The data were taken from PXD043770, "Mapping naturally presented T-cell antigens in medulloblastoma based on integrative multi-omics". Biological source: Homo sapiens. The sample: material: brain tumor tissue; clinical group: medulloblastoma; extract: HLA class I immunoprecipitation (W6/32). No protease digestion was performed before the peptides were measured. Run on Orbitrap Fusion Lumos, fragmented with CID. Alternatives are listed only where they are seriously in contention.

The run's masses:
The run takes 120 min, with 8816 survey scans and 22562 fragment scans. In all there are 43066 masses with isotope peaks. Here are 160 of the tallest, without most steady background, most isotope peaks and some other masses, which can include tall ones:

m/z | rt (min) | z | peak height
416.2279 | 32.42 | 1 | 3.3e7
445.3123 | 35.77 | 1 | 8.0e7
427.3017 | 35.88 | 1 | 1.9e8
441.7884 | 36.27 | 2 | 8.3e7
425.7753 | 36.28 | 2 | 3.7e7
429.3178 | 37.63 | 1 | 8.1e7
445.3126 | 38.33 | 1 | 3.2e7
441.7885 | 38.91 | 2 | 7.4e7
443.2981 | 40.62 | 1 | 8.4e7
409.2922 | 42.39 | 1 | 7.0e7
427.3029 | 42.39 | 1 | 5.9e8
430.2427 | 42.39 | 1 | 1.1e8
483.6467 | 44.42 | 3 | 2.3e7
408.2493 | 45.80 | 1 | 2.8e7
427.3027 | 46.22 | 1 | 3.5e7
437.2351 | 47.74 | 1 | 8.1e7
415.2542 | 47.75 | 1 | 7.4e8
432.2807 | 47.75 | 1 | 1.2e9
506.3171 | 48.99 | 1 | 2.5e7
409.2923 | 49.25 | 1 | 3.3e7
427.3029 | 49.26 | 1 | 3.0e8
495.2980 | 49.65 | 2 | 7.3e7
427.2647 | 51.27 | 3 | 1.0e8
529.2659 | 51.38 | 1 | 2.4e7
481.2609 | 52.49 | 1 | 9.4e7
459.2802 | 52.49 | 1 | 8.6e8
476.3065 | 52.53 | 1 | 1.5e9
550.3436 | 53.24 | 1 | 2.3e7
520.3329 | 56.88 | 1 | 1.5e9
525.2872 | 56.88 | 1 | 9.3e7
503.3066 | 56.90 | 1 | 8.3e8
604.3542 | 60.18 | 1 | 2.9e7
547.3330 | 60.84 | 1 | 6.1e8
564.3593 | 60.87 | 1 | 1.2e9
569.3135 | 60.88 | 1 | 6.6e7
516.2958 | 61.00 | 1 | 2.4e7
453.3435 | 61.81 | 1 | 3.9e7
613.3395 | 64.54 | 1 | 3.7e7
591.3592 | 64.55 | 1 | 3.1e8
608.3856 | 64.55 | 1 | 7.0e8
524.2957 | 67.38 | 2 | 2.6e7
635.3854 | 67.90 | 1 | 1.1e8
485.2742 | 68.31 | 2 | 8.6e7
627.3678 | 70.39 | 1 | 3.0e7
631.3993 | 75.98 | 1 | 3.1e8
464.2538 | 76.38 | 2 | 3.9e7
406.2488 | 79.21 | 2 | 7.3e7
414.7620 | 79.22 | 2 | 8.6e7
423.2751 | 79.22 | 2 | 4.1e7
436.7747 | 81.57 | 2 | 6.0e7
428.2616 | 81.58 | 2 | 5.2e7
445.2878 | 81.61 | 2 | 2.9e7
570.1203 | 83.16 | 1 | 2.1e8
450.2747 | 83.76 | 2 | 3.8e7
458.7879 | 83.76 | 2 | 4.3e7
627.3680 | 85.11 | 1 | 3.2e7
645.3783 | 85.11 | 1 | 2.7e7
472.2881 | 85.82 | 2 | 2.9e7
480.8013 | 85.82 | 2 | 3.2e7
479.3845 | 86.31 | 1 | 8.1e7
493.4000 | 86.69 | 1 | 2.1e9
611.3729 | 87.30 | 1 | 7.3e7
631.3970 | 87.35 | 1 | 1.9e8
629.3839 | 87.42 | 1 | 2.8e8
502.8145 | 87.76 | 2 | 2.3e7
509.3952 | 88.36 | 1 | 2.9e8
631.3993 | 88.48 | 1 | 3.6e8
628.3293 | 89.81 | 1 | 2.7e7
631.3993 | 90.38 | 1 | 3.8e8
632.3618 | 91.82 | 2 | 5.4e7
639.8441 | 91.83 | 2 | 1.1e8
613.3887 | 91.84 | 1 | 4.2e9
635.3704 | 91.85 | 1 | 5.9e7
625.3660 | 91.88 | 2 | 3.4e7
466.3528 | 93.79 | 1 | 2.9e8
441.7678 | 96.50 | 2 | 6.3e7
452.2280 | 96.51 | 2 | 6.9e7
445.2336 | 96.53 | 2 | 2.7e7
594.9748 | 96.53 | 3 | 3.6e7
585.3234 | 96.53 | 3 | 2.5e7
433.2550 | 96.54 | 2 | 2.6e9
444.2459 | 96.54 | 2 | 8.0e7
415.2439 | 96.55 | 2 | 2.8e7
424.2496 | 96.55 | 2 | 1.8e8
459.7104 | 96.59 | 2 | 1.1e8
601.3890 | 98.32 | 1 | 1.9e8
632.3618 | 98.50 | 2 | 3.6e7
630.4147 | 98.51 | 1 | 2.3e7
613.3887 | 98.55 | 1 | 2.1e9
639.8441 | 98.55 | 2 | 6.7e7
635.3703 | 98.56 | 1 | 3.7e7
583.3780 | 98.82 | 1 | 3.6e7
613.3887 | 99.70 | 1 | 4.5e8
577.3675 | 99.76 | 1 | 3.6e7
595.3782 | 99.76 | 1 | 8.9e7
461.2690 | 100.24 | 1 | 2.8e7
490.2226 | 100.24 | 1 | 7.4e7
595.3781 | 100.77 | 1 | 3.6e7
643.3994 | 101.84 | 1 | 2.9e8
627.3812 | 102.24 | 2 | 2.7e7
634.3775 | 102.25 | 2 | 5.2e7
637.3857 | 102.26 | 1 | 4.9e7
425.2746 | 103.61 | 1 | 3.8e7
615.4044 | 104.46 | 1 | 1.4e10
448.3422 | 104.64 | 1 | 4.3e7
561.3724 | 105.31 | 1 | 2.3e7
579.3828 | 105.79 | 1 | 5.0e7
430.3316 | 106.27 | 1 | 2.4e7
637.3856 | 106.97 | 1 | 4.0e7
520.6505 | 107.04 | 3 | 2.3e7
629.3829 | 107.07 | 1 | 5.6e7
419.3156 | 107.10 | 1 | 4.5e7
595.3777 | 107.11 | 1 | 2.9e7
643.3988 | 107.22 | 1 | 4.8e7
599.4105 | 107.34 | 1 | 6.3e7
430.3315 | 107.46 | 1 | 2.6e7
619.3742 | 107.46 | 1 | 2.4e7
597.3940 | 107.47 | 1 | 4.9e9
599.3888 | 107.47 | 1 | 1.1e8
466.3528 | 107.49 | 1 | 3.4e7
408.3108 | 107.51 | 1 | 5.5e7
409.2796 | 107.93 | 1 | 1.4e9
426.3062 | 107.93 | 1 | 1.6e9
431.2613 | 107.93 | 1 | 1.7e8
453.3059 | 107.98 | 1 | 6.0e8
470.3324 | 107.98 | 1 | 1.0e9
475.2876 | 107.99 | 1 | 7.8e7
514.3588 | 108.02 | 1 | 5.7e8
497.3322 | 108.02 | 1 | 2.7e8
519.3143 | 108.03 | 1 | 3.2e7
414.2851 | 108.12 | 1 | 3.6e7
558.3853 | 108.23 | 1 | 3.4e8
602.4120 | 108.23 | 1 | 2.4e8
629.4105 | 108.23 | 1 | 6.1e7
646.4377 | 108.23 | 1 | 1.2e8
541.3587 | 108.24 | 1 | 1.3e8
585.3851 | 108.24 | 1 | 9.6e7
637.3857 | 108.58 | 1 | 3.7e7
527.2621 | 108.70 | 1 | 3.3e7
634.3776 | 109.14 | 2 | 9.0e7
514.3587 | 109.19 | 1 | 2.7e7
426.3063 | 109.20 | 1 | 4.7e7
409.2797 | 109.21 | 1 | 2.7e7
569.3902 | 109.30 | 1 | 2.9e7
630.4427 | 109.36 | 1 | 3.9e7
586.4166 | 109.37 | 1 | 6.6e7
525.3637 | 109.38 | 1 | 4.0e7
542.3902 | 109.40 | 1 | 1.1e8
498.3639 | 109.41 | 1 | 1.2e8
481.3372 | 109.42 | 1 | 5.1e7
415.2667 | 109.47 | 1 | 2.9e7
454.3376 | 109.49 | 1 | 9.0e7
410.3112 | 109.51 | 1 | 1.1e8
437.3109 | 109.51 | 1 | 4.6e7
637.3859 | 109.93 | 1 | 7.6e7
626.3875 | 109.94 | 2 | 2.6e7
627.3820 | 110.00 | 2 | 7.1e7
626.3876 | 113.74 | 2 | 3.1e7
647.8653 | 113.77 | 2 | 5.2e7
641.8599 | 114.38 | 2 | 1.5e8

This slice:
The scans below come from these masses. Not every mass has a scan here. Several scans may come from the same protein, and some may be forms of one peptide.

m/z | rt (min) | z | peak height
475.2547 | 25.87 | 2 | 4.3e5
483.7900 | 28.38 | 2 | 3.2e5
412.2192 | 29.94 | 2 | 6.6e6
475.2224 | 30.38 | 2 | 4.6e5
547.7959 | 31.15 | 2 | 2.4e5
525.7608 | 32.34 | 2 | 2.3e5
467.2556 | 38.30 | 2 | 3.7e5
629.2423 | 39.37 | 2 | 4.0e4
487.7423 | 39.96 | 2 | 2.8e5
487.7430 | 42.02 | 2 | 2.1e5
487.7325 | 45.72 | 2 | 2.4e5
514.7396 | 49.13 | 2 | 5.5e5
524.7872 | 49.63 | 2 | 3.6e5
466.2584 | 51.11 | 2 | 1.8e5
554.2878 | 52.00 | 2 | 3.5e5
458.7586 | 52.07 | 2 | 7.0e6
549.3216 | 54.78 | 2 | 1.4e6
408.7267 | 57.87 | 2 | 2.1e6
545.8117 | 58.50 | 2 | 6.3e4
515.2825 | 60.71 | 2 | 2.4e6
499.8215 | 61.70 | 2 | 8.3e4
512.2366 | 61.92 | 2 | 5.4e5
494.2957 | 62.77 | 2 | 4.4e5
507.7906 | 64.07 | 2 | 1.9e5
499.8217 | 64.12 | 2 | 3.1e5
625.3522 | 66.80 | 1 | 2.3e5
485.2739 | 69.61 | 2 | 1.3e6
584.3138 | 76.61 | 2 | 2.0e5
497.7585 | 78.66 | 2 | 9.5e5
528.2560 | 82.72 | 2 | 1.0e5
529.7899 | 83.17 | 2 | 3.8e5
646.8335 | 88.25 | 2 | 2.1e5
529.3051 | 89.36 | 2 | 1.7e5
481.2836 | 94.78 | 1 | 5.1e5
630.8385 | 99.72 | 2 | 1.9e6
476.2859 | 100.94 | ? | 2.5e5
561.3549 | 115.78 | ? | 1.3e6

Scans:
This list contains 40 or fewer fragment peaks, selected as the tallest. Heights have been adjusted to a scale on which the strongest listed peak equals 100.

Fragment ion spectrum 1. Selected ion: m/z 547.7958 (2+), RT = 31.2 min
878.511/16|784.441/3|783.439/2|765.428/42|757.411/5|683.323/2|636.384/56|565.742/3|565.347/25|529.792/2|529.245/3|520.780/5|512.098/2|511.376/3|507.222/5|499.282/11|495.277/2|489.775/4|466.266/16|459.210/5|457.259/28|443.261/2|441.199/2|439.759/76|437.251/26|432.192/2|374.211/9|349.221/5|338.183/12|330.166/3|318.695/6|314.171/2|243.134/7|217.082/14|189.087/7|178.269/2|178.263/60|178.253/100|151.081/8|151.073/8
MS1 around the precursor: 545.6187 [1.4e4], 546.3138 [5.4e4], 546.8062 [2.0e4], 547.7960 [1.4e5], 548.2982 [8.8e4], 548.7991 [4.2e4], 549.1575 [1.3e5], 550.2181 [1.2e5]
Fragment assignments:
| m/z | ion |
|---|---|
| 439.76 | y7^2 |
| 636.38 | y5 |
| 765.43 | y6 |
| 457.26 | b8^2 |
| 437.25 | y3 |
| 565.35 | y4 |
| 878.51 | y7 |
| 217.08 | b2 |
| 338.18 | y2 |
| 374.21 | y6-H2O^2 |
| 189.09 | a2 |
| 243.13 | internal EI |
| 318.70 | y5^2 |
| 459.21 | b4 |
| 757.41 | b7 |
| 330.17 | b3 |
| 495.28 | y8-H2O^2 |
| 441.20 | b4-H2O |
| 314.17 | internal IEA |
Rank 1: SEIEAKVRY
P(correct): 99%
From: Talin-1 (TLN1, Q9Y490)

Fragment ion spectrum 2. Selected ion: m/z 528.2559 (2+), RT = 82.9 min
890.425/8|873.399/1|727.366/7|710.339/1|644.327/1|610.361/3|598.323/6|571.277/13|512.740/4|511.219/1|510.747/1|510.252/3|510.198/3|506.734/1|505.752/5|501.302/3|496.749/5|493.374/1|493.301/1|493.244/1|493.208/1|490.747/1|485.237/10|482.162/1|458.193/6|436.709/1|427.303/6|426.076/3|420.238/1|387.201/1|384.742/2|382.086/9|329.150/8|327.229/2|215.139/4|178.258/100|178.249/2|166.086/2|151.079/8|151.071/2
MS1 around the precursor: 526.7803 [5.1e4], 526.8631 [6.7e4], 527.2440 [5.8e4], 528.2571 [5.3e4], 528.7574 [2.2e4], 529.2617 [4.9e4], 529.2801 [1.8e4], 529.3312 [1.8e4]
Fragment assignments:
| m/z | ion |
|---|---|
| 571.28 | y4 |
| 485.24 | b5 |
| 329.15 | y2 |
| 890.43 | b8 |
| 727.37 | b7 |
| 598.32 | b6 |
| 458.19 | y3 |
| 166.09 | y1 |
| 873.40 | b8-NH3 |
| 710.34 | b7-NH3 |
Rank 1: NEAGLLEYF
P(correct): 99%
From: Oxysterol-binding protein-related protein 11 (OSBPL11, Q9BXB4)

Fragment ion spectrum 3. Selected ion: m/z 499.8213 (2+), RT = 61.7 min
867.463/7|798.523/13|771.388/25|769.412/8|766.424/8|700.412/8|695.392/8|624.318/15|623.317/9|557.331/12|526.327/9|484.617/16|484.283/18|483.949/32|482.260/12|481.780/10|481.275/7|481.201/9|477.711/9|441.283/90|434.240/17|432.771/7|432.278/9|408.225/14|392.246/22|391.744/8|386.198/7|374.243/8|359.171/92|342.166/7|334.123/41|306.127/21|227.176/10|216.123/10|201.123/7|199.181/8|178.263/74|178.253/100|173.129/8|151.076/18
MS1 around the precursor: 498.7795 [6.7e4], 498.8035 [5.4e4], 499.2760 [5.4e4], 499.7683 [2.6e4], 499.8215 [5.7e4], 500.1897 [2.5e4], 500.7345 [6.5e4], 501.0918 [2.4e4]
Fragment assignments:
| m/z | ion |
|---|---|
| 441.28 | b8^2 |
| 798.52 | y7 |
| 432.28 | b8-H2O^2 |
| 173.13 | a2 |
| 201.12 | b2 |
| 432.77 | b8-NH3^2 |
Rank 1: TVVQLALRV
P(correct): 65%
From: Putative pre-mRNA-splicing factor ATP-dependent RNA helicase DHX32 (DHX32, Q7L7V1), if the peptide is right

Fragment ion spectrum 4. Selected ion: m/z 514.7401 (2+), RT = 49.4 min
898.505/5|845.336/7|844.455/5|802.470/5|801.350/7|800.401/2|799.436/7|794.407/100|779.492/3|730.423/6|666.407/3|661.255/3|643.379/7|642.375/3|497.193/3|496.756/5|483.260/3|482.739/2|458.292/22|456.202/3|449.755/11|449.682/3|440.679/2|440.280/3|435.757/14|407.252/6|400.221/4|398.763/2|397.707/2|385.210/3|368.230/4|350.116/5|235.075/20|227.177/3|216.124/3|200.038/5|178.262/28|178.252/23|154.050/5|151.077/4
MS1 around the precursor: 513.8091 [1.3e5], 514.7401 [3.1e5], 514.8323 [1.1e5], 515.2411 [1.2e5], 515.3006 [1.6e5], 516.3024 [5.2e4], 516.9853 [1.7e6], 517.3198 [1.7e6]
Fragment assignments:
| m/z | ion |
|---|---|
| 794.41 | y7 |
| 235.08 | b2 |
| 368.23 | y3 |
| 483.26 | y4 |
| 661.26 | b6 |
| 456.20 | b8^2 |
| 397.71 | y7^2 |
| 482.74 | precursor-CH4SO^2 |
Rank 1: SM(ox)PDVDLHV
P(correct): 99%
From: Neuroblast differentiation-associated protein AHNAK (AHNAK, Q09666)

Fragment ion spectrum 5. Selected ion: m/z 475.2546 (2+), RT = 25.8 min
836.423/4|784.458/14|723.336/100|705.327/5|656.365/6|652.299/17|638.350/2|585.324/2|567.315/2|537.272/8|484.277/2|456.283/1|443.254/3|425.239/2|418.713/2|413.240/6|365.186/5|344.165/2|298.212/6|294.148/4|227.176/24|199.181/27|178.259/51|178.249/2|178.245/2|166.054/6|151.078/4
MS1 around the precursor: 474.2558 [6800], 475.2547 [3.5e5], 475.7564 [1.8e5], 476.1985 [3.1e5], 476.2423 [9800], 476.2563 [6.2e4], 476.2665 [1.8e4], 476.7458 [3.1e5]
Fragment assignments:
| m/z | ion |
|---|---|
| 723.34 | y7 |
| 199.18 | a2 |
| 227.18 | b2 |
| 652.30 | y6 |
| 784.46 | b8 |
| 537.27 | y5 |
| 656.37 | b7 |
| 166.05 | y1 |
| 298.21 | b3 |
| 413.24 | b4 |
| 365.19 | y3 |
| 705.33 | y7-H2O |
| 836.42 | y8 |
| 294.15 | y2 |
| 443.25 | precursor-CH4SO^2 |
| 484.28 | b5 |
| 418.71 | y8^2 |
| 638.35 | b7-H2O |
| 585.32 | b6 |
| 567.32 | b6-H2O |
| 456.28 | a5 |
Rank 1: ILADATAKM(ox)
P(correct): 99%
From: Talin-1 (TLN1, Q9Y490)

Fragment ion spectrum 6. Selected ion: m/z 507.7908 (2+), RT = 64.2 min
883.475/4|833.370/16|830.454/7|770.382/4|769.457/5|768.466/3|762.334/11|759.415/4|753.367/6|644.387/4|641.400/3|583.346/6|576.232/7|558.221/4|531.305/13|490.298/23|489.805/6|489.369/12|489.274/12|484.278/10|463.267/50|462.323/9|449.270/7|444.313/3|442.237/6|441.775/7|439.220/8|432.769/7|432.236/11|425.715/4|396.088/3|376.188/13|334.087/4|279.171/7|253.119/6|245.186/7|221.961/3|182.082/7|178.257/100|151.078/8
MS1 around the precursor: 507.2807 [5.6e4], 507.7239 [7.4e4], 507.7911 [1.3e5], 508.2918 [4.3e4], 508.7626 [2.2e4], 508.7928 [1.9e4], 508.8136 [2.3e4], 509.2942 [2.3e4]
Fragment assignments:
| m/z | ion |
|---|---|
| 463.27 | b8^2 |
| 531.31 | y4 |
| 432.24 | y3 |
| 484.28 | b5 |
| 830.45 | y7 |
| 583.35 | b6 |
| 759.42 | y6 |
| 644.39 | y5 |
Rank 1: ALADIVWRA
P(correct): 99%
From: Probable ubiquitin carboxyl-terminal hydrolase MINDY-4 (MINDY4, Q4G0A6)
Further peaks fit a co-eluting peptide: DEPSFSVAY (2+), giving y1 182.08, y2 253.12, y4 439.22, b5 576.23, b7 762.33, b8 833.37

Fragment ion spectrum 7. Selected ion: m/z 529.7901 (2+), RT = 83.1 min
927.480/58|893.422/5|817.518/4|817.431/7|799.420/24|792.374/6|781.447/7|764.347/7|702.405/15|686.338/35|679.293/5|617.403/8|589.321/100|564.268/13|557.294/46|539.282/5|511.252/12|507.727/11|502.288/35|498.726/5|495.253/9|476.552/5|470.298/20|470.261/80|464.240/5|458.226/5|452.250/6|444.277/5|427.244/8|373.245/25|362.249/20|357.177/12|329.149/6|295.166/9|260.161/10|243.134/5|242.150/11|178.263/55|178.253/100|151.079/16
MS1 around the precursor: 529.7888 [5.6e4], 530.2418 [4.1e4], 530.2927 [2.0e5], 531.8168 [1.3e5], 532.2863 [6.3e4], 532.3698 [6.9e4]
Fragment assignments:
| m/z | ion |
|---|---|
| 589.32 | y5 |
| 470.26 | b5 |
| 927.48 | b9 |
| 557.29 | b6 |
| 686.34 | b7 |
| 502.29 | y4 |
| 373.25 | y3 |
| 799.42 | b8 |
| 702.41 | y6 |
| 357.18 | b4 |
| 242.15 | b3 |
| 260.16 | y2 |
| 817.43 | y7 |
| 452.25 | b5-H2O |
| 539.28 | b6-H2O |
| 243.13 | y2-NH3 |
| 458.23 | internal SELQ |
Rank 1: GLADLSELQL
P(correct): 99%
From: Probable E3 ubiquitin-protein ligase HERC1 (HERC1, Q15751)

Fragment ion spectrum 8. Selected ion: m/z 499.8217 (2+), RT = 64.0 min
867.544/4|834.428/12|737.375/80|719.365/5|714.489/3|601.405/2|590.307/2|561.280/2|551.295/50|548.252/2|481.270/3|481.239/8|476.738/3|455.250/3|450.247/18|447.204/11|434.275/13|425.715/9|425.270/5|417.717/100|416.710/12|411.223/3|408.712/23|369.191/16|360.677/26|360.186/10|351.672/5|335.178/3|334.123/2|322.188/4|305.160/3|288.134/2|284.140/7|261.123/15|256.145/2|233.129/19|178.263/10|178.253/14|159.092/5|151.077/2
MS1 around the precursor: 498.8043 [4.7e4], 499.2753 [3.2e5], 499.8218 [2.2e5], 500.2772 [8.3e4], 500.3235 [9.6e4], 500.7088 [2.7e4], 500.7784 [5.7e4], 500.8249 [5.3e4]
Fragment assignments:
| m/z | ion |
|---|---|
| 434.28 | b8^2 |
| 425.27 | b8-H2O^2 |
| 867.54 | b8 |
Rank 1: RLQLSLGVI
P(correct): 45%
Competing matches: GQVLLLRSL 5%; GQVLTVLRI 5%
The fragments do not clearly separate these candidates.

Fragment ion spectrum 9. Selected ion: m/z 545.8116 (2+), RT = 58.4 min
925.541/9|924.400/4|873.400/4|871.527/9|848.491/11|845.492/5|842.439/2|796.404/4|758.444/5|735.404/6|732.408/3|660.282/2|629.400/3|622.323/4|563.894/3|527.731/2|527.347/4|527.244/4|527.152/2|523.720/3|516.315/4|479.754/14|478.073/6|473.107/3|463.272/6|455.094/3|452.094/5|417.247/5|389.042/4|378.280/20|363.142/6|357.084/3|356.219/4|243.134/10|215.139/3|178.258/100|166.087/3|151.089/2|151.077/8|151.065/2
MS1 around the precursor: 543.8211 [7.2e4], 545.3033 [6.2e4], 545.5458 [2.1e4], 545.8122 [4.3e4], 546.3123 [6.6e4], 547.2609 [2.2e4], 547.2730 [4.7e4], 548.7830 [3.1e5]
Fragment assignments:
| m/z | ion |
|---|---|
| 848.49 | y7 |
| 243.13 | b2 |
| 925.54 | b8 |
| 463.27 | b8^2 |
| 735.40 | y6 |
| 356.22 | b3 |
| 622.32 | y5 |
| 166.09 | y1 |
| 215.14 | a2 |
Rank 1: IEILQKAEF
P(correct): 98%
From: Importin subunit alpha-6 (KPNA5, O15131) (or a close relative)
Further peaks fit a co-eluting peptide: AM(ox)IELVERL (2+), giving y3 417.25, y4 516.32, y5 629.40, y6 758.44, y7 871.53

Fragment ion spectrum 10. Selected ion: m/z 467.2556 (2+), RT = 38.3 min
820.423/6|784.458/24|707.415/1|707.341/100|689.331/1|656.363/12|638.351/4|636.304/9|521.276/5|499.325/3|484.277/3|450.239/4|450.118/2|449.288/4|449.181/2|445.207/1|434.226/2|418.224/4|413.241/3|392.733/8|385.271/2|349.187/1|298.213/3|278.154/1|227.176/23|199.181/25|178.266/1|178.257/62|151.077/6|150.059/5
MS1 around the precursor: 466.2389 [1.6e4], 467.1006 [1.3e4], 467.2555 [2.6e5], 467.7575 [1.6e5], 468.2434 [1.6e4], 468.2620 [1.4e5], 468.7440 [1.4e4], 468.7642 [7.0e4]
Relative to scan 5, this peptide measures about 16.00 Da lighter. Shared peaks include that scan's b2, b3, b4, b5, b7 and b8. Moved by the same mass: scan 5's y1 to 150.06, y2 to 278.15, y3 to 349.19, y5 to 521.28, y6 to 636.30.
Fragment assignments:
| m/z | ion |
|---|---|
| 707.34 | y7 |
| 199.18 | a2 |
| 784.46 | b8 |
| 227.18 | b2 |
| 656.36 | b7 |
| 636.30 | y6 |
| 392.73 | b8^2 |
| 820.42 | y8 |
| 521.28 | y5 |
| 150.06 | y1 |
| 450.24 | y4 |
| 638.35 | b7-H2O |
| 298.21 | b3 |
| 413.24 | b4 |
| 484.28 | b5 |
| 349.19 | y3 |
| 278.15 | y2 |
| 689.33 | y7-H2O |
Rank 1: ILADATAKM
P(correct): 99%
From: Talin-1 (TLN1, Q9Y490)

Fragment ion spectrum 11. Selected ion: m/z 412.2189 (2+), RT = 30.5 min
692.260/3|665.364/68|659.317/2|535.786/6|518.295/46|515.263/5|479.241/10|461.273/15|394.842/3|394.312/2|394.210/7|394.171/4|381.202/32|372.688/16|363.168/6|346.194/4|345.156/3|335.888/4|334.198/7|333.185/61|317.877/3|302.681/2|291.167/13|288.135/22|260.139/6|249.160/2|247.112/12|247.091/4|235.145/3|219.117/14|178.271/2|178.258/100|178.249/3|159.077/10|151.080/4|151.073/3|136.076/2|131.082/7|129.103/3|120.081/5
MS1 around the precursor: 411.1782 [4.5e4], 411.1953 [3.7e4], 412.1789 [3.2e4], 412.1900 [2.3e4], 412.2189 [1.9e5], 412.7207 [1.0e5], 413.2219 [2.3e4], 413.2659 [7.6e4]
Fragment assignments:
| m/z | ion |
|---|---|
| 665.36 | y7 |
| 333.19 | y7^2 |
| 518.30 | y6 |
| 288.14 | b3-H2O |
| 461.27 | y5 |
| 291.17 | y3 |
| 159.08 | b2 |
| 131.08 | a2 |
| 363.17 | b4 |
| 120.08 | imm. F |
| 515.26 | b6-H2O |
| 345.16 | b4-H2O |
| 129.10 | y1-H2O |
| 659.32 | b8-H2O |
Rank 1: GTFGGLGSK
P(correct): 99%
From: Neuroblast differentiation-associated protein AHNAK (AHNAK, Q09666)

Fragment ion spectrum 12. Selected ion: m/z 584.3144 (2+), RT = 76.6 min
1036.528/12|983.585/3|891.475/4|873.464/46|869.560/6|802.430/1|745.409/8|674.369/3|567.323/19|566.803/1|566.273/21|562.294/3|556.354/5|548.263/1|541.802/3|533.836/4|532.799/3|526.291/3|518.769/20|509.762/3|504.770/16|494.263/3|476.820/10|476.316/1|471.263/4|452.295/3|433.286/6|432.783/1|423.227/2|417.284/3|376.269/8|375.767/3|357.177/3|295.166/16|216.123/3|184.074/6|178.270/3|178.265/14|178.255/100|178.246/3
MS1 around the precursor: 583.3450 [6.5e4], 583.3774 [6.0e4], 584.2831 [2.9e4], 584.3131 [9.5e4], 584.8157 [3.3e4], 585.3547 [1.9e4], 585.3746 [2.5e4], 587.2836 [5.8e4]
Fragment assignments:
| m/z | ion |
|---|---|
| 873.46 | b8 |
| 518.77 | b9^2 |
| 295.17 | y2 |
| 1036.53 | b9 |
| 745.41 | b6 |
| 891.48 | y8 |
| 674.37 | b5 |
| 509.76 | b9-H2O^2 |
| 494.26 | y5 |
| 423.23 | y4 |
| 802.43 | b7 |
Rank 1: YLFHIAGAYL
P(correct): 99%
From: Translocating chain-associated membrane protein 1 (TRAM1, Q15629)

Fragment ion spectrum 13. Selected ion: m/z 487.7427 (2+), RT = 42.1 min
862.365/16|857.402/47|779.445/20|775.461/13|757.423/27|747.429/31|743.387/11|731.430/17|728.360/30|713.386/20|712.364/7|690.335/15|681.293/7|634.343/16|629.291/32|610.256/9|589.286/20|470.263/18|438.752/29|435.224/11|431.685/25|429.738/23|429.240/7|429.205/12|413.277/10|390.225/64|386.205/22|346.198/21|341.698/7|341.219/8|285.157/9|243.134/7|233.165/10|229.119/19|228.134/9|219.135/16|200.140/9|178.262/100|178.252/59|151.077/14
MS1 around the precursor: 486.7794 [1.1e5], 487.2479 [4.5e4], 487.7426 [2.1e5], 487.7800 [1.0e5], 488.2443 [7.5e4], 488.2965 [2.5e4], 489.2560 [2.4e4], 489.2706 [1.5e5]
Fragment assignments:
| m/z | ion |
|---|---|
| 857.40 | b8 |
| 629.29 | b6 |
| 728.36 | b7 |
| 386.21 | b4 |
| 346.20 | y3 |
| 589.29 | y5 |
| 229.12 | y2-H2O |
| 690.34 | y6 |
| 285.16 | b3 |
Rank 1: GQVTDQVEV
P(correct): 99%
From: Caldesmon (CALD1, Q05682)

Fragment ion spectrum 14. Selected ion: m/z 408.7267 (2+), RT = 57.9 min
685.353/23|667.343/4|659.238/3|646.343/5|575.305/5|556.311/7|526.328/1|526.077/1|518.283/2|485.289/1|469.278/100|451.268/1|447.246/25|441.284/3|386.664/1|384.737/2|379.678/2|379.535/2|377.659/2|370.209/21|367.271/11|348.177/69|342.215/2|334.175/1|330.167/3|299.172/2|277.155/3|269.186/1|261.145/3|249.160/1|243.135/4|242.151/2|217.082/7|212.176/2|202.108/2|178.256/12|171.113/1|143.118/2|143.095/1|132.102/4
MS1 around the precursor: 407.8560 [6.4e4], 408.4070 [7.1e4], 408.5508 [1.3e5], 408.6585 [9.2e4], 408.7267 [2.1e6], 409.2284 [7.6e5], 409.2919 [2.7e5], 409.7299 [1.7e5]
Fragment assignments:
| m/z | ion |
|---|---|
| 469.28 | b6 |
| 348.18 | y3 |
| 447.25 | y4 |
| 685.35 | b8 |
| 370.21 | b5 |
| 217.08 | internal SE |
| 556.31 | b7 |
| 646.34 | y7 |
| 575.31 | y6 |
| 667.34 | b8-H2O |
| 243.14 | y2-H2O |
| 132.10 | y1 |
| 330.17 | y3-H2O |
| 261.15 | y2 |
| 441.28 | a6 |
| 518.28 | y5 |
| 242.15 | b3 |
| 143.12 | a2 |
| 342.22 | a5 |
| 299.17 | b4 |
| 171.11 | b2 |
| 451.27 | b6-H2O |
Rank 1: GLAGAVSEL
P(correct): 99%
From: Talin-1 (TLN1, Q9Y490)

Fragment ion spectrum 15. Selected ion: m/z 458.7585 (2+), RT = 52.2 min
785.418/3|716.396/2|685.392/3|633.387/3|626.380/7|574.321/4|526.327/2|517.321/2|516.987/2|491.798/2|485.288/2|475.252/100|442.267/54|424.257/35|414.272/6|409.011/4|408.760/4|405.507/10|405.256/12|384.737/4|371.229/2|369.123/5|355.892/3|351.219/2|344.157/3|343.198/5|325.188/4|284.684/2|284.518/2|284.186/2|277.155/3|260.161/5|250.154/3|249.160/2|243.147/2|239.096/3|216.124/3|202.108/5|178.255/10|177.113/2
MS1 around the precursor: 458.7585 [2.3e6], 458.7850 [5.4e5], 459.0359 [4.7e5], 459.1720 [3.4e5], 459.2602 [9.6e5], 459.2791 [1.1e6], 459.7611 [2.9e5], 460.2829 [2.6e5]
Fragment assignments:
| m/z | ion |
|---|---|
| 475.25 | y4 |
| 442.27 | b5 |
| 424.26 | b5-H2O |
| 414.27 | a5 |
| 343.20 | b4 |
| 260.16 | y2 |
| 574.32 | y5 |
| 325.19 | b4-H2O |
| 785.42 | b8 |
| 344.16 | internal SQQ |
| 716.40 | y7 |
Rank 1: SLAAVSQQL
P(correct): 99%
From: Talin-1 (TLN1, Q9Y490)

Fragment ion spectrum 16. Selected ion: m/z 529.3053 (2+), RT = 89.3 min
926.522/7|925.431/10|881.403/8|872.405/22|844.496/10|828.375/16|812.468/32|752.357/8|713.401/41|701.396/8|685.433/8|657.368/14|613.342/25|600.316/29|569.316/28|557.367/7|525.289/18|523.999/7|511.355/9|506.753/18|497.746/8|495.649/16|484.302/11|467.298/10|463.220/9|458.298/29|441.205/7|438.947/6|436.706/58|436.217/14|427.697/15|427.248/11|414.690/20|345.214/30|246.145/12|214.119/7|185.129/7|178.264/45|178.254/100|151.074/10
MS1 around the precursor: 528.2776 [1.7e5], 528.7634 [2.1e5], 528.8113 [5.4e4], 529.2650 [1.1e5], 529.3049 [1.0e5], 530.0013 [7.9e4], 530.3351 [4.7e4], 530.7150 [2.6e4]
Fragment assignments:
| m/z | ion |
|---|---|
| 713.40 | b6 |
| 812.47 | b7 |
| 345.21 | y3 |
| 600.32 | b5 |
| 458.30 | y4 |
| 246.15 | y2 |
| 844.50 | y7 |
| 214.12 | b2 |
| 557.37 | y5 |
Rank 1: NVTWVIVNL
P(correct): 99%
From: Importin subunit alpha-4 (KPNA3, O00505)

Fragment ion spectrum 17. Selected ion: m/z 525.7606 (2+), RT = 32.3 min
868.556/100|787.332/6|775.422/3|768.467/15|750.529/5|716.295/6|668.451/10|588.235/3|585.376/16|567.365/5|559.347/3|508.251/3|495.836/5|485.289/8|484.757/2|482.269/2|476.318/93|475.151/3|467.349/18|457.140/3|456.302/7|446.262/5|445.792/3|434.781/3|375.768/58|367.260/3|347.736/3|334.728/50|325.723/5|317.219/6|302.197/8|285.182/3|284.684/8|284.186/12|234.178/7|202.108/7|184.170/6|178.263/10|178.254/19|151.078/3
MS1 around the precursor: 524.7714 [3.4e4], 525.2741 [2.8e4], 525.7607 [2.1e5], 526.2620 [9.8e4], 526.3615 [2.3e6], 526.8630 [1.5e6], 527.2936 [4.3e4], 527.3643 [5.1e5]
Fragment assignments:
| m/z | ion |
|---|---|
| 317.22 | y3 |
| 716.30 | b6-H2O |
| 787.33 | b7-H2O |
| 446.26 | y4 |
| 775.42 | y7 |
| 475.15 | b4-NH3 |
| 588.24 | b5-NH3 |
| 559.35 | y5 |
Rank 1: QM(ox)SEIEAKV
P(correct): 90%
From: Talin-1 (TLN1, Q9Y490)

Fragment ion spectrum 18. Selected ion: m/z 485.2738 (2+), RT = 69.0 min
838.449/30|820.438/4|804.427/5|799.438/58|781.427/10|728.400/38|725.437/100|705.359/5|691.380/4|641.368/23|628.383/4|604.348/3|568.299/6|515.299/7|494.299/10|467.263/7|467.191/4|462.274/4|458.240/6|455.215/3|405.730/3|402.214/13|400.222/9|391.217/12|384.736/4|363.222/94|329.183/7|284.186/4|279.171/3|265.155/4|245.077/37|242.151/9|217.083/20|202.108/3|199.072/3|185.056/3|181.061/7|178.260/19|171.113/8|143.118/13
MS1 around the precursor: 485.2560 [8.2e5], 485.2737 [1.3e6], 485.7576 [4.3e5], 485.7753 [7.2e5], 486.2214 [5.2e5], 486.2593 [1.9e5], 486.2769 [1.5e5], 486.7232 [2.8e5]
Fragment assignments:
| m/z | ion |
|---|---|
| 799.44 | y7 |
| 728.40 | y6 |
| 838.45 | b8 |
| 641.37 | y5 |
| 143.12 | a2 |
| 391.22 | y7-H2O^2 |
| 781.43 | y7-H2O |
| 494.30 | y4 |
| 242.15 | b3 |
| 400.22 | y7^2 |
| 171.11 | b2 |
| 329.18 | b4 |
| 458.24 | b5-H2O |
| 820.44 | b8-H2O |
| 691.38 | b7 |
| 604.35 | b6 |
| 279.17 | y2 |
Rank 1: GLASFKSFL
P(correct): 99%
From: Regulator of G-protein signaling 5 (RGS5, O15539)

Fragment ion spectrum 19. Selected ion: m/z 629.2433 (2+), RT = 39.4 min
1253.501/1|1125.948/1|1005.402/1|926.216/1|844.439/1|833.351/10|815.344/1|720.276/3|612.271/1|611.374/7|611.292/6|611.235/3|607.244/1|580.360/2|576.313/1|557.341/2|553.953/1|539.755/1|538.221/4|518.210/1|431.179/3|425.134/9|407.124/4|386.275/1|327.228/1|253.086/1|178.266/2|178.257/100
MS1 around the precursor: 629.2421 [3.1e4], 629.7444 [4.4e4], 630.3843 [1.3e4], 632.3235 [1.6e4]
Fragment assignments:
| m/z | ion |
|---|---|
| 833.35 | b8 |
| 425.13 | y4 |
| 407.12 | y4-H2O |
| 538.22 | y5 |
| 431.18 | b4 |
| 720.28 | b7 |
| 815.34 | b8-H2O |
| 607.24 | y6-H2O |
| 518.21 | b5 |
| 1005.40 | b10 |
| 253.09 | y2 |
Rank 1: SLDDSDSLGDSM(ox)
P(correct): 90%
From: Neuronal migration protein doublecortin (DCX, O43602)

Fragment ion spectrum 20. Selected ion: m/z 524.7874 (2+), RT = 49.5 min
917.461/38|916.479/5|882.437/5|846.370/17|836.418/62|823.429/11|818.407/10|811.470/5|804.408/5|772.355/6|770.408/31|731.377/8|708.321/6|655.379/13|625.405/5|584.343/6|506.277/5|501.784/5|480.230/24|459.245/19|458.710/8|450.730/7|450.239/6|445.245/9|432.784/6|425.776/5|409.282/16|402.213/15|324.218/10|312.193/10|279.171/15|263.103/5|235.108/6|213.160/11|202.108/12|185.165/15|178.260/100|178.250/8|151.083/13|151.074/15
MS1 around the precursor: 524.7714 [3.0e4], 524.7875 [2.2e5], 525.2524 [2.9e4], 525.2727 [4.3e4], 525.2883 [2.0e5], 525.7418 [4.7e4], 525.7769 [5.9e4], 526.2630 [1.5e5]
Fragment assignments:
| m/z | ion |
|---|---|
| 836.42 | y7 |
| 770.41 | b7 |
| 459.25 | b8^2 |
| 279.17 | y2 |
| 185.17 | a2 |
| 655.38 | b6 |
| 213.16 | b2 |
| 818.41 | y7-H2O |
| 450.73 | b8-NH3^2 |
| 450.24 | b8-H2O^2 |
| 708.32 | y6 |
| 584.34 | b5 |
| 235.11 | internal DF-CO |
| 263.10 | internal DF |
Rank 1: VLKENADFL
P(correct): 99%
From: Ankyrin repeat domain-containing protein 12 (ANKRD12, Q6UB98)

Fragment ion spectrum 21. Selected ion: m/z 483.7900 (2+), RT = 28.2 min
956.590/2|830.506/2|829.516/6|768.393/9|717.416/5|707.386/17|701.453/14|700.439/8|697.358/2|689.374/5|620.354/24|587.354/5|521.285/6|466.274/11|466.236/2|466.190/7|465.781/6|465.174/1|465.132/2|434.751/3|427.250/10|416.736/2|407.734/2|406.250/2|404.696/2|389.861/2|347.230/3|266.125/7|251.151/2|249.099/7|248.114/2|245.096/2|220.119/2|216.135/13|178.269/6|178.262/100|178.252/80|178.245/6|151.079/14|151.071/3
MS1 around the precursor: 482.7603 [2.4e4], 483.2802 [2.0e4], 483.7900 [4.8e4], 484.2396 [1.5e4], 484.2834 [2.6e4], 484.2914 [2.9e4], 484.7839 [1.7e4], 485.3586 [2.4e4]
Fragment assignments:
| m/z | ion |
|---|---|
| 620.35 | b6 |
| 707.39 | b7 |
| 701.45 | y7 |
| 249.10 | b2-NH3 |
| 266.13 | b2 |
| 521.29 | b5 |
| 829.52 | y8 |
| 689.37 | b7-H2O |
| 347.23 | y3 |
| 248.11 | b2-H2O |
Rank 1: HQAAIVSKI
P(correct): 99%
From: Caldesmon (CALD1, Q05682)

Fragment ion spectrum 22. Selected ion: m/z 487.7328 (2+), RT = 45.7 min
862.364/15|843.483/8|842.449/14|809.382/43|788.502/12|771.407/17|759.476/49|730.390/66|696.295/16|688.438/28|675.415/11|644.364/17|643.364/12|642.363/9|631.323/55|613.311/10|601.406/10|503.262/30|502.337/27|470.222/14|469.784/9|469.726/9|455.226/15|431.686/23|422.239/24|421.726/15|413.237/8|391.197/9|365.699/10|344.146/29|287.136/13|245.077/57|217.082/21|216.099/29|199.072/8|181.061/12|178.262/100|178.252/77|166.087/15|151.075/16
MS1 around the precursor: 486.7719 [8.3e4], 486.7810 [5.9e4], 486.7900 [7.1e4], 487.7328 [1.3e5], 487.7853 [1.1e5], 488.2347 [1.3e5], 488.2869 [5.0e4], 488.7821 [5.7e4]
Fragment assignments:
| m/z | ion |
|---|---|
| 730.39 | y6 |
| 245.08 | b2 |
| 631.32 | y5 |
| 809.38 | b7 |
| 503.26 | y4 |
| 344.15 | b3 |
| 217.08 | a2 |
| 696.30 | b6 |
| 166.09 | y1 |
| 613.31 | y5-H2O |
| 365.70 | y6^2 |
Rank 1: DEVQSHIF
P(correct): 99%
From: Probable phospholipid-transporting ATPase IIA (ATP9A, O75110)

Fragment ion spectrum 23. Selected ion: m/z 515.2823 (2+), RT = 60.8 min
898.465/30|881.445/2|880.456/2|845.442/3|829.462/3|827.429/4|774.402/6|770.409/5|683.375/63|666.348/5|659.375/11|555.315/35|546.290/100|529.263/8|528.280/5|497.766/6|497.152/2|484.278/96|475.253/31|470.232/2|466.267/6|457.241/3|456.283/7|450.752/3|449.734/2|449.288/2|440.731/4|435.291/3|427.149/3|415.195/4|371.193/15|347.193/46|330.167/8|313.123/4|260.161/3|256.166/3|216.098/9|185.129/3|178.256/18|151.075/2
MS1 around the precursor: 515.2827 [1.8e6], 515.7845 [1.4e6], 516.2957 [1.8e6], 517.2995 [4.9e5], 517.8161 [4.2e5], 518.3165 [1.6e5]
Fragment assignments:
| m/z | ion |
|---|---|
| 546.29 | y5 |
| 484.28 | b5 |
| 683.38 | b7 |
| 347.19 | y3 |
| 555.32 | b6 |
| 475.25 | y4 |
| 898.47 | b9 |
| 371.19 | b4 |
| 659.38 | y6 |
| 216.10 | internal QS |
| 529.26 | y5-NH3 |
| 330.17 | y3-NH3 |
| 456.28 | a5 |
| 774.40 | y7 |
| 466.27 | b5-H2O |
| 528.28 | y5-H2O |
| 666.35 | b7-NH3 |
| 770.41 | b8 |
| 415.20 | internal AQSQ |
| 827.43 | y8-H2O |
| 845.44 | y8 |
| 457.24 | y4-H2O |
| 260.16 | y2 |
| 185.13 | b2 |
| 256.17 | b3 |
| 880.46 | b9-H2O |
| 881.45 | b9-NH3 |
Rank 1: ALADIAQSQL
P(correct): 99%
From: Mediator of RNA polymerase II transcription subunit 21 (MED21, Q13503)

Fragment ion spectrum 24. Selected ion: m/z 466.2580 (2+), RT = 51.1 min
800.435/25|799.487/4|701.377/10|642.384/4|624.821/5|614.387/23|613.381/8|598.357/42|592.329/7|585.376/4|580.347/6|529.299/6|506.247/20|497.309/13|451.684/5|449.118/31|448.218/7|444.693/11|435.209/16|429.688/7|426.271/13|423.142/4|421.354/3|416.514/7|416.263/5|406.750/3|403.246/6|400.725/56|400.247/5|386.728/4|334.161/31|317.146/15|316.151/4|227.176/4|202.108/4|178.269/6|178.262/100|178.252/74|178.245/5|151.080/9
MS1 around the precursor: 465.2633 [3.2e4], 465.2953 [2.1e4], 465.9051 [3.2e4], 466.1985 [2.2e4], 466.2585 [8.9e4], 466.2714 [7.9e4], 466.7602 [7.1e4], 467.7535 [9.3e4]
Fragment assignments:
| m/z | ion |
|---|---|
| 598.36 | b6 |
| 334.16 | y3 |
| 506.25 | y5 |
| 435.21 | y4 |
| 497.31 | b5 |
| 426.27 | b4 |
| 580.35 | b6-H2O |
| 316.15 | y3-H2O |
| 227.18 | b2 |
Rank 1: ILAQATSDL
P(correct): 99%
From: Talin-1 (TLN1, Q9Y490)

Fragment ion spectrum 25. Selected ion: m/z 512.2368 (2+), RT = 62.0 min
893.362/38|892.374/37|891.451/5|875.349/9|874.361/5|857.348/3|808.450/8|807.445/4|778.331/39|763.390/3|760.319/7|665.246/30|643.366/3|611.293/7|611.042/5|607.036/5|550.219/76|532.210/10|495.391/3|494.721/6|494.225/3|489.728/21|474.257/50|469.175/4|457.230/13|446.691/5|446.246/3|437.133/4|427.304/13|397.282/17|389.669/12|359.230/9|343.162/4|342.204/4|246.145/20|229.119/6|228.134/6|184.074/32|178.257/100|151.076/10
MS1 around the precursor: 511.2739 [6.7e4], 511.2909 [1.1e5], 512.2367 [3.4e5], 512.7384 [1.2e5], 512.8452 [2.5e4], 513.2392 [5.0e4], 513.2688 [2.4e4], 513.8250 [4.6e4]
Fragment assignments:
| m/z | ion |
|---|---|
| 550.22 | b5 |
| 474.26 | y4 |
| 778.33 | b7 |
| 892.37 | b8 |
| 665.25 | b6 |
| 246.15 | y2 |
| 457.23 | y4-NH3 |
| 532.21 | b5-H2O |
| 359.23 | y3 |
| 875.35 | b8-NH3 |
| 760.32 | b7-H2O |
| 228.13 | y2-H2O |
| 229.12 | y2-NH3 |
| 874.36 | b8-H2O |
| 437.13 | b4 |
| 342.20 | y3-NH3 |
| 343.16 | internal DLN |
Rank 1: SM(ox)SDIDLNL
P(correct): 99%
From: Neuroblast differentiation-associated protein AHNAK (AHNAK, Q09666)

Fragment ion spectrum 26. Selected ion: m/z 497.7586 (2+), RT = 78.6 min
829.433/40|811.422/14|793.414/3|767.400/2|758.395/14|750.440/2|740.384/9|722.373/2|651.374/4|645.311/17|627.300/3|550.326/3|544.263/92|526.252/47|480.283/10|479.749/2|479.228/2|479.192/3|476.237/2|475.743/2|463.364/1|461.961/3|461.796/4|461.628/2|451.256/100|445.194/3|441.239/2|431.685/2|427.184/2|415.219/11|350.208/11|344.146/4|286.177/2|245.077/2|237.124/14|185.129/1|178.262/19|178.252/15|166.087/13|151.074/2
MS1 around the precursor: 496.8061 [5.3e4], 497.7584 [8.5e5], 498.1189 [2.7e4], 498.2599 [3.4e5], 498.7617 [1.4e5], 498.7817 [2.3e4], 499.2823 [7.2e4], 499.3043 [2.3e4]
Fragment assignments:
| m/z | ion |
|---|---|
| 451.26 | y4 |
| 544.26 | b5 |
| 526.25 | b5-H2O |
| 829.43 | b8 |
| 645.31 | b6 |
| 758.40 | b7 |
| 237.12 | y2 |
| 811.42 | b8-H2O |
| 166.09 | y1 |
| 350.21 | y3 |
| 740.38 | b7-H2O |
| 651.37 | y6 |
| 344.15 | b3 |
| 550.33 | y5 |
| 627.30 | b6-H2O |
| 445.19 | b4 |
| 286.18 | internal TIA |
| 245.08 | b2 |
| 750.44 | y7 |
| 427.18 | b4-H2O |
| 185.13 | internal IA |
Rank 1: DEVTVTIAF
P(correct): 99%
From: Caspase recruitment domain-containing protein 8 (CARD8, Q9Y2G2)

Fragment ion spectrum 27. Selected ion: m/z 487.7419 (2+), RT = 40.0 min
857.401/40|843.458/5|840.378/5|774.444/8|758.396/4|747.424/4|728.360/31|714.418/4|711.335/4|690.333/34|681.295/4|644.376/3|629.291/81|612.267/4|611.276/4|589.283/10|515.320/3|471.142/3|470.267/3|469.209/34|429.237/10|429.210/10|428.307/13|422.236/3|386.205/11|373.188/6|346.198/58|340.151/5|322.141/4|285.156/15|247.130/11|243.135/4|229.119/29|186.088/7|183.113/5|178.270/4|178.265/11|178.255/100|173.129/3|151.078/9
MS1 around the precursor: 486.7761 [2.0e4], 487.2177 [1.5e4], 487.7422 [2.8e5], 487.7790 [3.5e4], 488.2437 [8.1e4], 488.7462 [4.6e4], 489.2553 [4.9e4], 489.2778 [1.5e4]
Same precursor as scan 13, but 2 min earlier. Shared peaks include scan 13's b3, b4, b6, b7, b8, y3, y5 and y6.
Fragment assignments:
| m/z | ion |
|---|---|
| 629.29 | b6 |
| 346.20 | y3 |
| 857.40 | b8 |
| 690.33 | y6 |
| 728.36 | b7 |
| 229.12 | y2-H2O |
| 285.16 | b3 |
| 386.21 | b4 |
| 247.13 | y2 |
| 589.28 | y5 |
| 186.09 | b2 |
| 840.38 | b8-NH3 |
| 711.34 | b7-NH3 |
| 611.28 | b6-H2O |
| 612.27 | b6-NH3 |
Rank 1: GQVTDQVEV
P(correct): 99%
From: Caldesmon (CALD1, Q05682)

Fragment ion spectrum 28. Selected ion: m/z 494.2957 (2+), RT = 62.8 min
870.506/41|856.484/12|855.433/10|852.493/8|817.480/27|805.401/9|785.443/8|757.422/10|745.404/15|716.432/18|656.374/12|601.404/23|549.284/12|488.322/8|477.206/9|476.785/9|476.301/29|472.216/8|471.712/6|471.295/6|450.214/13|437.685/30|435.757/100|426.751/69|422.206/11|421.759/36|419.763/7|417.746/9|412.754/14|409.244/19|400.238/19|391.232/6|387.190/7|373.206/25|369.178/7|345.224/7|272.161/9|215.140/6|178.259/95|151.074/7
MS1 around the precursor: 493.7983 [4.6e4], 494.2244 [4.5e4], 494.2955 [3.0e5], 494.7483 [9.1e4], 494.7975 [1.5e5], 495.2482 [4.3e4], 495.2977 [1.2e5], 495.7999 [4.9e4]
Fragment assignments:
| m/z | ion |
|---|---|
| 435.76 | b8^2 |
| 426.75 | b8-H2O^2 |
| 870.51 | b8 |
| 817.48 | y7 |
| 601.40 | y5 |
| 409.24 | y7^2 |
| 400.24 | y7-H2O^2 |
| 716.43 | y6 |
| 656.37 | b6 |
| 757.42 | b7 |
| 272.16 | b3 |
| 852.49 | b8-H2O |
| 488.32 | y4 |
| 387.19 | b4 |
| 369.18 | b4-H2O |
| 471.30 | y4-NH3 |
| 215.14 | internal LT |
Rank 1: GLTDIRTLV
P(correct): 99%
From: Probable E3 ubiquitin-protein ligase HERC1 (HERC1, Q15751)

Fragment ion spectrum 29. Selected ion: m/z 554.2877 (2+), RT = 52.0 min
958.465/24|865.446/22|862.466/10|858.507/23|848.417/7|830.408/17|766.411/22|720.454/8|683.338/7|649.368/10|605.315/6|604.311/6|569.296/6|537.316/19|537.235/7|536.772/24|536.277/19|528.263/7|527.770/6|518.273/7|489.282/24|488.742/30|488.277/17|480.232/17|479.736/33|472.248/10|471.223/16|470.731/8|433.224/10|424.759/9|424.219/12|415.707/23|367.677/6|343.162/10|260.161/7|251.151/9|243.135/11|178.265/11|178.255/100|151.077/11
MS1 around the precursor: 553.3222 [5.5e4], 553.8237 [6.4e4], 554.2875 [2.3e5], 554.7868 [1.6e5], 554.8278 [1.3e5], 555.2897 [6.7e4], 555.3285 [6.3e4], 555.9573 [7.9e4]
Fragment assignments:
| m/z | ion |
|---|---|
| 479.74 | b8-H2O^2 |
| 488.74 | b8^2 |
| 958.47 | b8-H2O |
| 415.71 | b7-H2O^2 |
| 865.45 | y7 |
| 830.41 | b7-H2O |
| 480.23 | b8-NH3^2 |
| 424.22 | y7-H2O^2 |
| 243.14 | b2 |
| 433.22 | y7^2 |
| 649.37 | y5 |
| 518.27 | internal KNFQ |
| 683.34 | b6-H2O |
| 848.42 | b7 |
| 260.16 | y2 |
| 569.30 | b5-H2O |
Rank 1: ELSEKNFQL
P(correct): 99%
From: Proteasome maturation protein (POMP, Q9Y244)

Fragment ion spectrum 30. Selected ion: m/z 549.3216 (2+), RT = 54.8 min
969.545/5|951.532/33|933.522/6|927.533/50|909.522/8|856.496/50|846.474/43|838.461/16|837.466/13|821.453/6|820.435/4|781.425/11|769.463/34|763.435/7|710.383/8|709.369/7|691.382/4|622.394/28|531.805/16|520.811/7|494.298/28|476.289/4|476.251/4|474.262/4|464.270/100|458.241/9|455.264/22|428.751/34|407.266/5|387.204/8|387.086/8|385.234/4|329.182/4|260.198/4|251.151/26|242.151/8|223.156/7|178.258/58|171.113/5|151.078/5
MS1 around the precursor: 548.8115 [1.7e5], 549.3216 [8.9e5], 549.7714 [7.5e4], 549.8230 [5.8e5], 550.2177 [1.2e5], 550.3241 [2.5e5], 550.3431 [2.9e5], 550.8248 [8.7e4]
Against scan 18, the neutral mass is about 128.10 Da heavier. Shared peaks include that scan's b2, b3, b4 and b7. Shifted by that mass: that scan's y2 to 407.27 (y3 here), y4 to 622.39 (y5 here), y5 to 769.46 (y6 here), y6 to 856.50 (y7 here), y7 to 927.53 (y8 here).
Fragment assignments:
| m/z | ion |
|---|---|
| 464.27 | y8^2 |
| 856.50 | y7 |
| 927.53 | y8 |
| 769.46 | y6 |
| 428.75 | y7^2 |
| 951.53 | b9 |
| 494.30 | y4 |
| 622.39 | y5 |
| 455.26 | y8-H2O^2 |
| 458.24 | b5-H2O |
| 909.52 | y8-H2O |
| 242.15 | b3 |
| 520.81 | y9^2 |
| 933.52 | b9-H2O |
| 407.27 | y3 |
| 171.11 | b2 |
| 476.25 | b5 |
| 329.18 | b4 |
| 476.29 | y4-H2O |
| 691.38 | b7 |
| 385.23 | y6^2 |
| 260.20 | y2 |
| 820.44 | b8-H2O |
Rank 1: GLASFKSFLK
P(correct): 99%
From: Regulator of G-protein signaling 5 (RGS5, O15539)

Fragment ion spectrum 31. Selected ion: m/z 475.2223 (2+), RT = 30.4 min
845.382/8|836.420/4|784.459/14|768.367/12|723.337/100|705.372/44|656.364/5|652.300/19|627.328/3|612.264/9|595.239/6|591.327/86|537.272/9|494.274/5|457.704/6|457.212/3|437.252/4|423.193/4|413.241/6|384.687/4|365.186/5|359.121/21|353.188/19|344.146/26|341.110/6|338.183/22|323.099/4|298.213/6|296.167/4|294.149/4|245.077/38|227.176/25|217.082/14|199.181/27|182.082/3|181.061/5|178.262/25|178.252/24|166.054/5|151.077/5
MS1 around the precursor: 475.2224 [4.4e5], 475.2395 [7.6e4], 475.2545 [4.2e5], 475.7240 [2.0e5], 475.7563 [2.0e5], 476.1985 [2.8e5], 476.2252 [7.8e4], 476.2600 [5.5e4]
Fragment assignments:
| m/z | ion |
|---|---|
| 591.33 | y5 |
| 705.37 | y6 |
| 245.08 | b2 |
| 338.18 | y2 |
| 359.12 | b3 |
| 353.19 | y6^2 |
| 217.08 | a2 |
| 768.37 | b7 |
| 612.26 | b6 |
| 595.24 | b6-NH3 |
| 341.11 | b3-H2O |
| 494.27 | y4 |
| 384.69 | b7^2 |
| 296.17 | y5^2 |
| 437.25 | y3 |
| 182.08 | y1 |
Rank 1: DENPGVRY
P(correct): 99%
From: Syntaxin-binding protein 3 (STXBP3, O00186)
Further peaks fit a co-eluting peptide: ILADATAKM(ox) (2+), giving y1 166.05, b2 227.18, y2 294.15, b3 298.21, y3 365.19, b4 413.24, y5 537.27, y6 652.30, b7 656.36, y7 723.34, b8 784.46, y8 836.42

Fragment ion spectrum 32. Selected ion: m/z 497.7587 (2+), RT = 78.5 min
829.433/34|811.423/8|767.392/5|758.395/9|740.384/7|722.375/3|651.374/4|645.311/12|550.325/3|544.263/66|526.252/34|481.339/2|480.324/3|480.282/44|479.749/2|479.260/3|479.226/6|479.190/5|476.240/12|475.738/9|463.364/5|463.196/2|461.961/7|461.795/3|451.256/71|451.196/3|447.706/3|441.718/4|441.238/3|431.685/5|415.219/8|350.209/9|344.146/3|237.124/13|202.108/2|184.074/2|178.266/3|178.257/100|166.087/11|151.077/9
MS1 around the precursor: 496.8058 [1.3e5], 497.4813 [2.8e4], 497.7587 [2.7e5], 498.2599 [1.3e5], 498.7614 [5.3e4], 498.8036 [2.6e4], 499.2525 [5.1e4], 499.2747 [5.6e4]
Same precursor as scan 26 and at about the same time. Shared peaks include scan 26's b7, b8, y1, y2, y3, y4, y5 and y6.
Fragment assignments:
| m/z | ion |
|---|---|
| 451.26 | y4 |
| 544.26 | b5 |
| 526.25 | b5-H2O |
| 829.43 | b8 |
| 237.12 | y2 |
| 645.31 | b6 |
| 166.09 | y1 |
| 350.21 | y3 |
| 758.40 | b7 |
| 811.42 | b8-H2O |
| 740.38 | b7-H2O |
| 651.37 | y6 |
| 344.15 | b3 |
| 550.33 | y5 |
Rank 1: DEVTVTIAF
P(correct): 99%
From: Caspase recruitment domain-containing protein 8 (CARD8, Q9Y2G2)

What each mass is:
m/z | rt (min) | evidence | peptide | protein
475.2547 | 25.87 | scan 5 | ILADATAKM(ox) | TLN1
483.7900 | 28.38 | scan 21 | HQAAIVSKI | CALD1
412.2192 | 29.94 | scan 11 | GTFGGLGSK | AHNAK
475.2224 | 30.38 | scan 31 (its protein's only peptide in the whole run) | DENPGVRY | STXBP3 (rests on one peptide)
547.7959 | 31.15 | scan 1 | SEIEAKVRY | TLN1
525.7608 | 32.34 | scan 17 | QM(ox)SEIEAKV | TLN1
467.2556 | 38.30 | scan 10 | ILADATAKM | TLN1
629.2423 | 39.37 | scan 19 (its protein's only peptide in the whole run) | SLDDSDSLGDSM(ox) | DCX (rests on one peptide)
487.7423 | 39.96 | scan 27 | GQVTDQVEV | CALD1
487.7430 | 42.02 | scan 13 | GQVTDQVEV | CALD1
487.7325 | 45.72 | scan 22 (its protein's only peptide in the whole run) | DEVQSHIF | ATP9A (rests on one peptide)
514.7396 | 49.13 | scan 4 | SM(ox)PDVDLHV | AHNAK
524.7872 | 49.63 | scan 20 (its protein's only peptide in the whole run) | VLKENADFL | ANKRD12 (rests on one peptide)
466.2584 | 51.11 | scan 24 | ILAQATSDL | TLN1
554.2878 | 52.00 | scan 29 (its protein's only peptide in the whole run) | ELSEKNFQL | POMP (rests on one peptide)
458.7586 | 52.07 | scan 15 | SLAAVSQQL | TLN1
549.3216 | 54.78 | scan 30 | GLASFKSFLK | RGS5
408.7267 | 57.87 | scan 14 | GLAGAVSEL | TLN1
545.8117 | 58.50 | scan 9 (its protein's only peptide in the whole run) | IEILQKAEF | KPNA5 (or a close relative) (rests on one peptide)
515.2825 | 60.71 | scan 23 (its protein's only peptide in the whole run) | ALADIAQSQL | MED21 (rests on one peptide)
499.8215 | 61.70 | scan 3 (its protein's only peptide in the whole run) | TVVQLALRV (uncertain) | DHX32, if the peptide is right (rests on one peptide)
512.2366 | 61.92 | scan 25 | SM(ox)SDIDLNL | AHNAK
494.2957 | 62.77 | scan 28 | GLTDIRTLV | HERC1
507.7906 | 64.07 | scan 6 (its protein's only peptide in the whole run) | ALADIVWRA | MINDY4 (rests on one peptide)
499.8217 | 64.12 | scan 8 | RLQLSLGVI (only a guess) | -
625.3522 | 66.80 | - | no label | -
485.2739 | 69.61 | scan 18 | GLASFKSFL | RGS5
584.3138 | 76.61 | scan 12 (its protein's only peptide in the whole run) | YLFHIAGAYL | TRAM1 (rests on one peptide)
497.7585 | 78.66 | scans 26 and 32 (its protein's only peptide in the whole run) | DEVTVTIAF | CARD8 (rests on one peptide)
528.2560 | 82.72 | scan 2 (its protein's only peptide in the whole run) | NEAGLLEYF | OSBPL11 (rests on one peptide)
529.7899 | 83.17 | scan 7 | GLADLSELQL | HERC1
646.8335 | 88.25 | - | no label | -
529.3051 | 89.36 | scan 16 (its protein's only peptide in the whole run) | NVTWVIVNL | KPNA3 (rests on one peptide)
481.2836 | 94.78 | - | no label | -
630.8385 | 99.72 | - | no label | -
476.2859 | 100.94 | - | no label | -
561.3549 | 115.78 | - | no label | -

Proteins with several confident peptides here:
- Scans 1, 5, 10, 14, 15, 17 and 24: 6 peptides of Talin-1 (TLN1, Q9Y490). These scans cover residues 288-298, 614-622, 828-836, 862-870 and 1679-1687 of its 2541 residues.
- Scans 4, 11 and 25: 3 peptides of Neuroblast differentiation-associated protein AHNAK (AHNAK, Q09666). These scans cover residues 698-706, 4520-4528 and 5823-5831 of its 5890 residues.
- Scans 7 and 28: 2 peptides of Probable E3 ubiquitin-protein ligase HERC1 (HERC1, Q15751). These scans cover residues 2287-2296 and 3214-3222 of its 4861 residues.
- Scans 13, 21 and 27: 2 peptides of Caldesmon (CALD1, Q05682). These scans cover residues 60-68 and 667-675 of its 793 residues.
- Scans 18 and 30: 2 peptides of Regulator of G-protein signaling 5 (RGS5, O15539). These scans cover residues 74-83 of its 181 residues.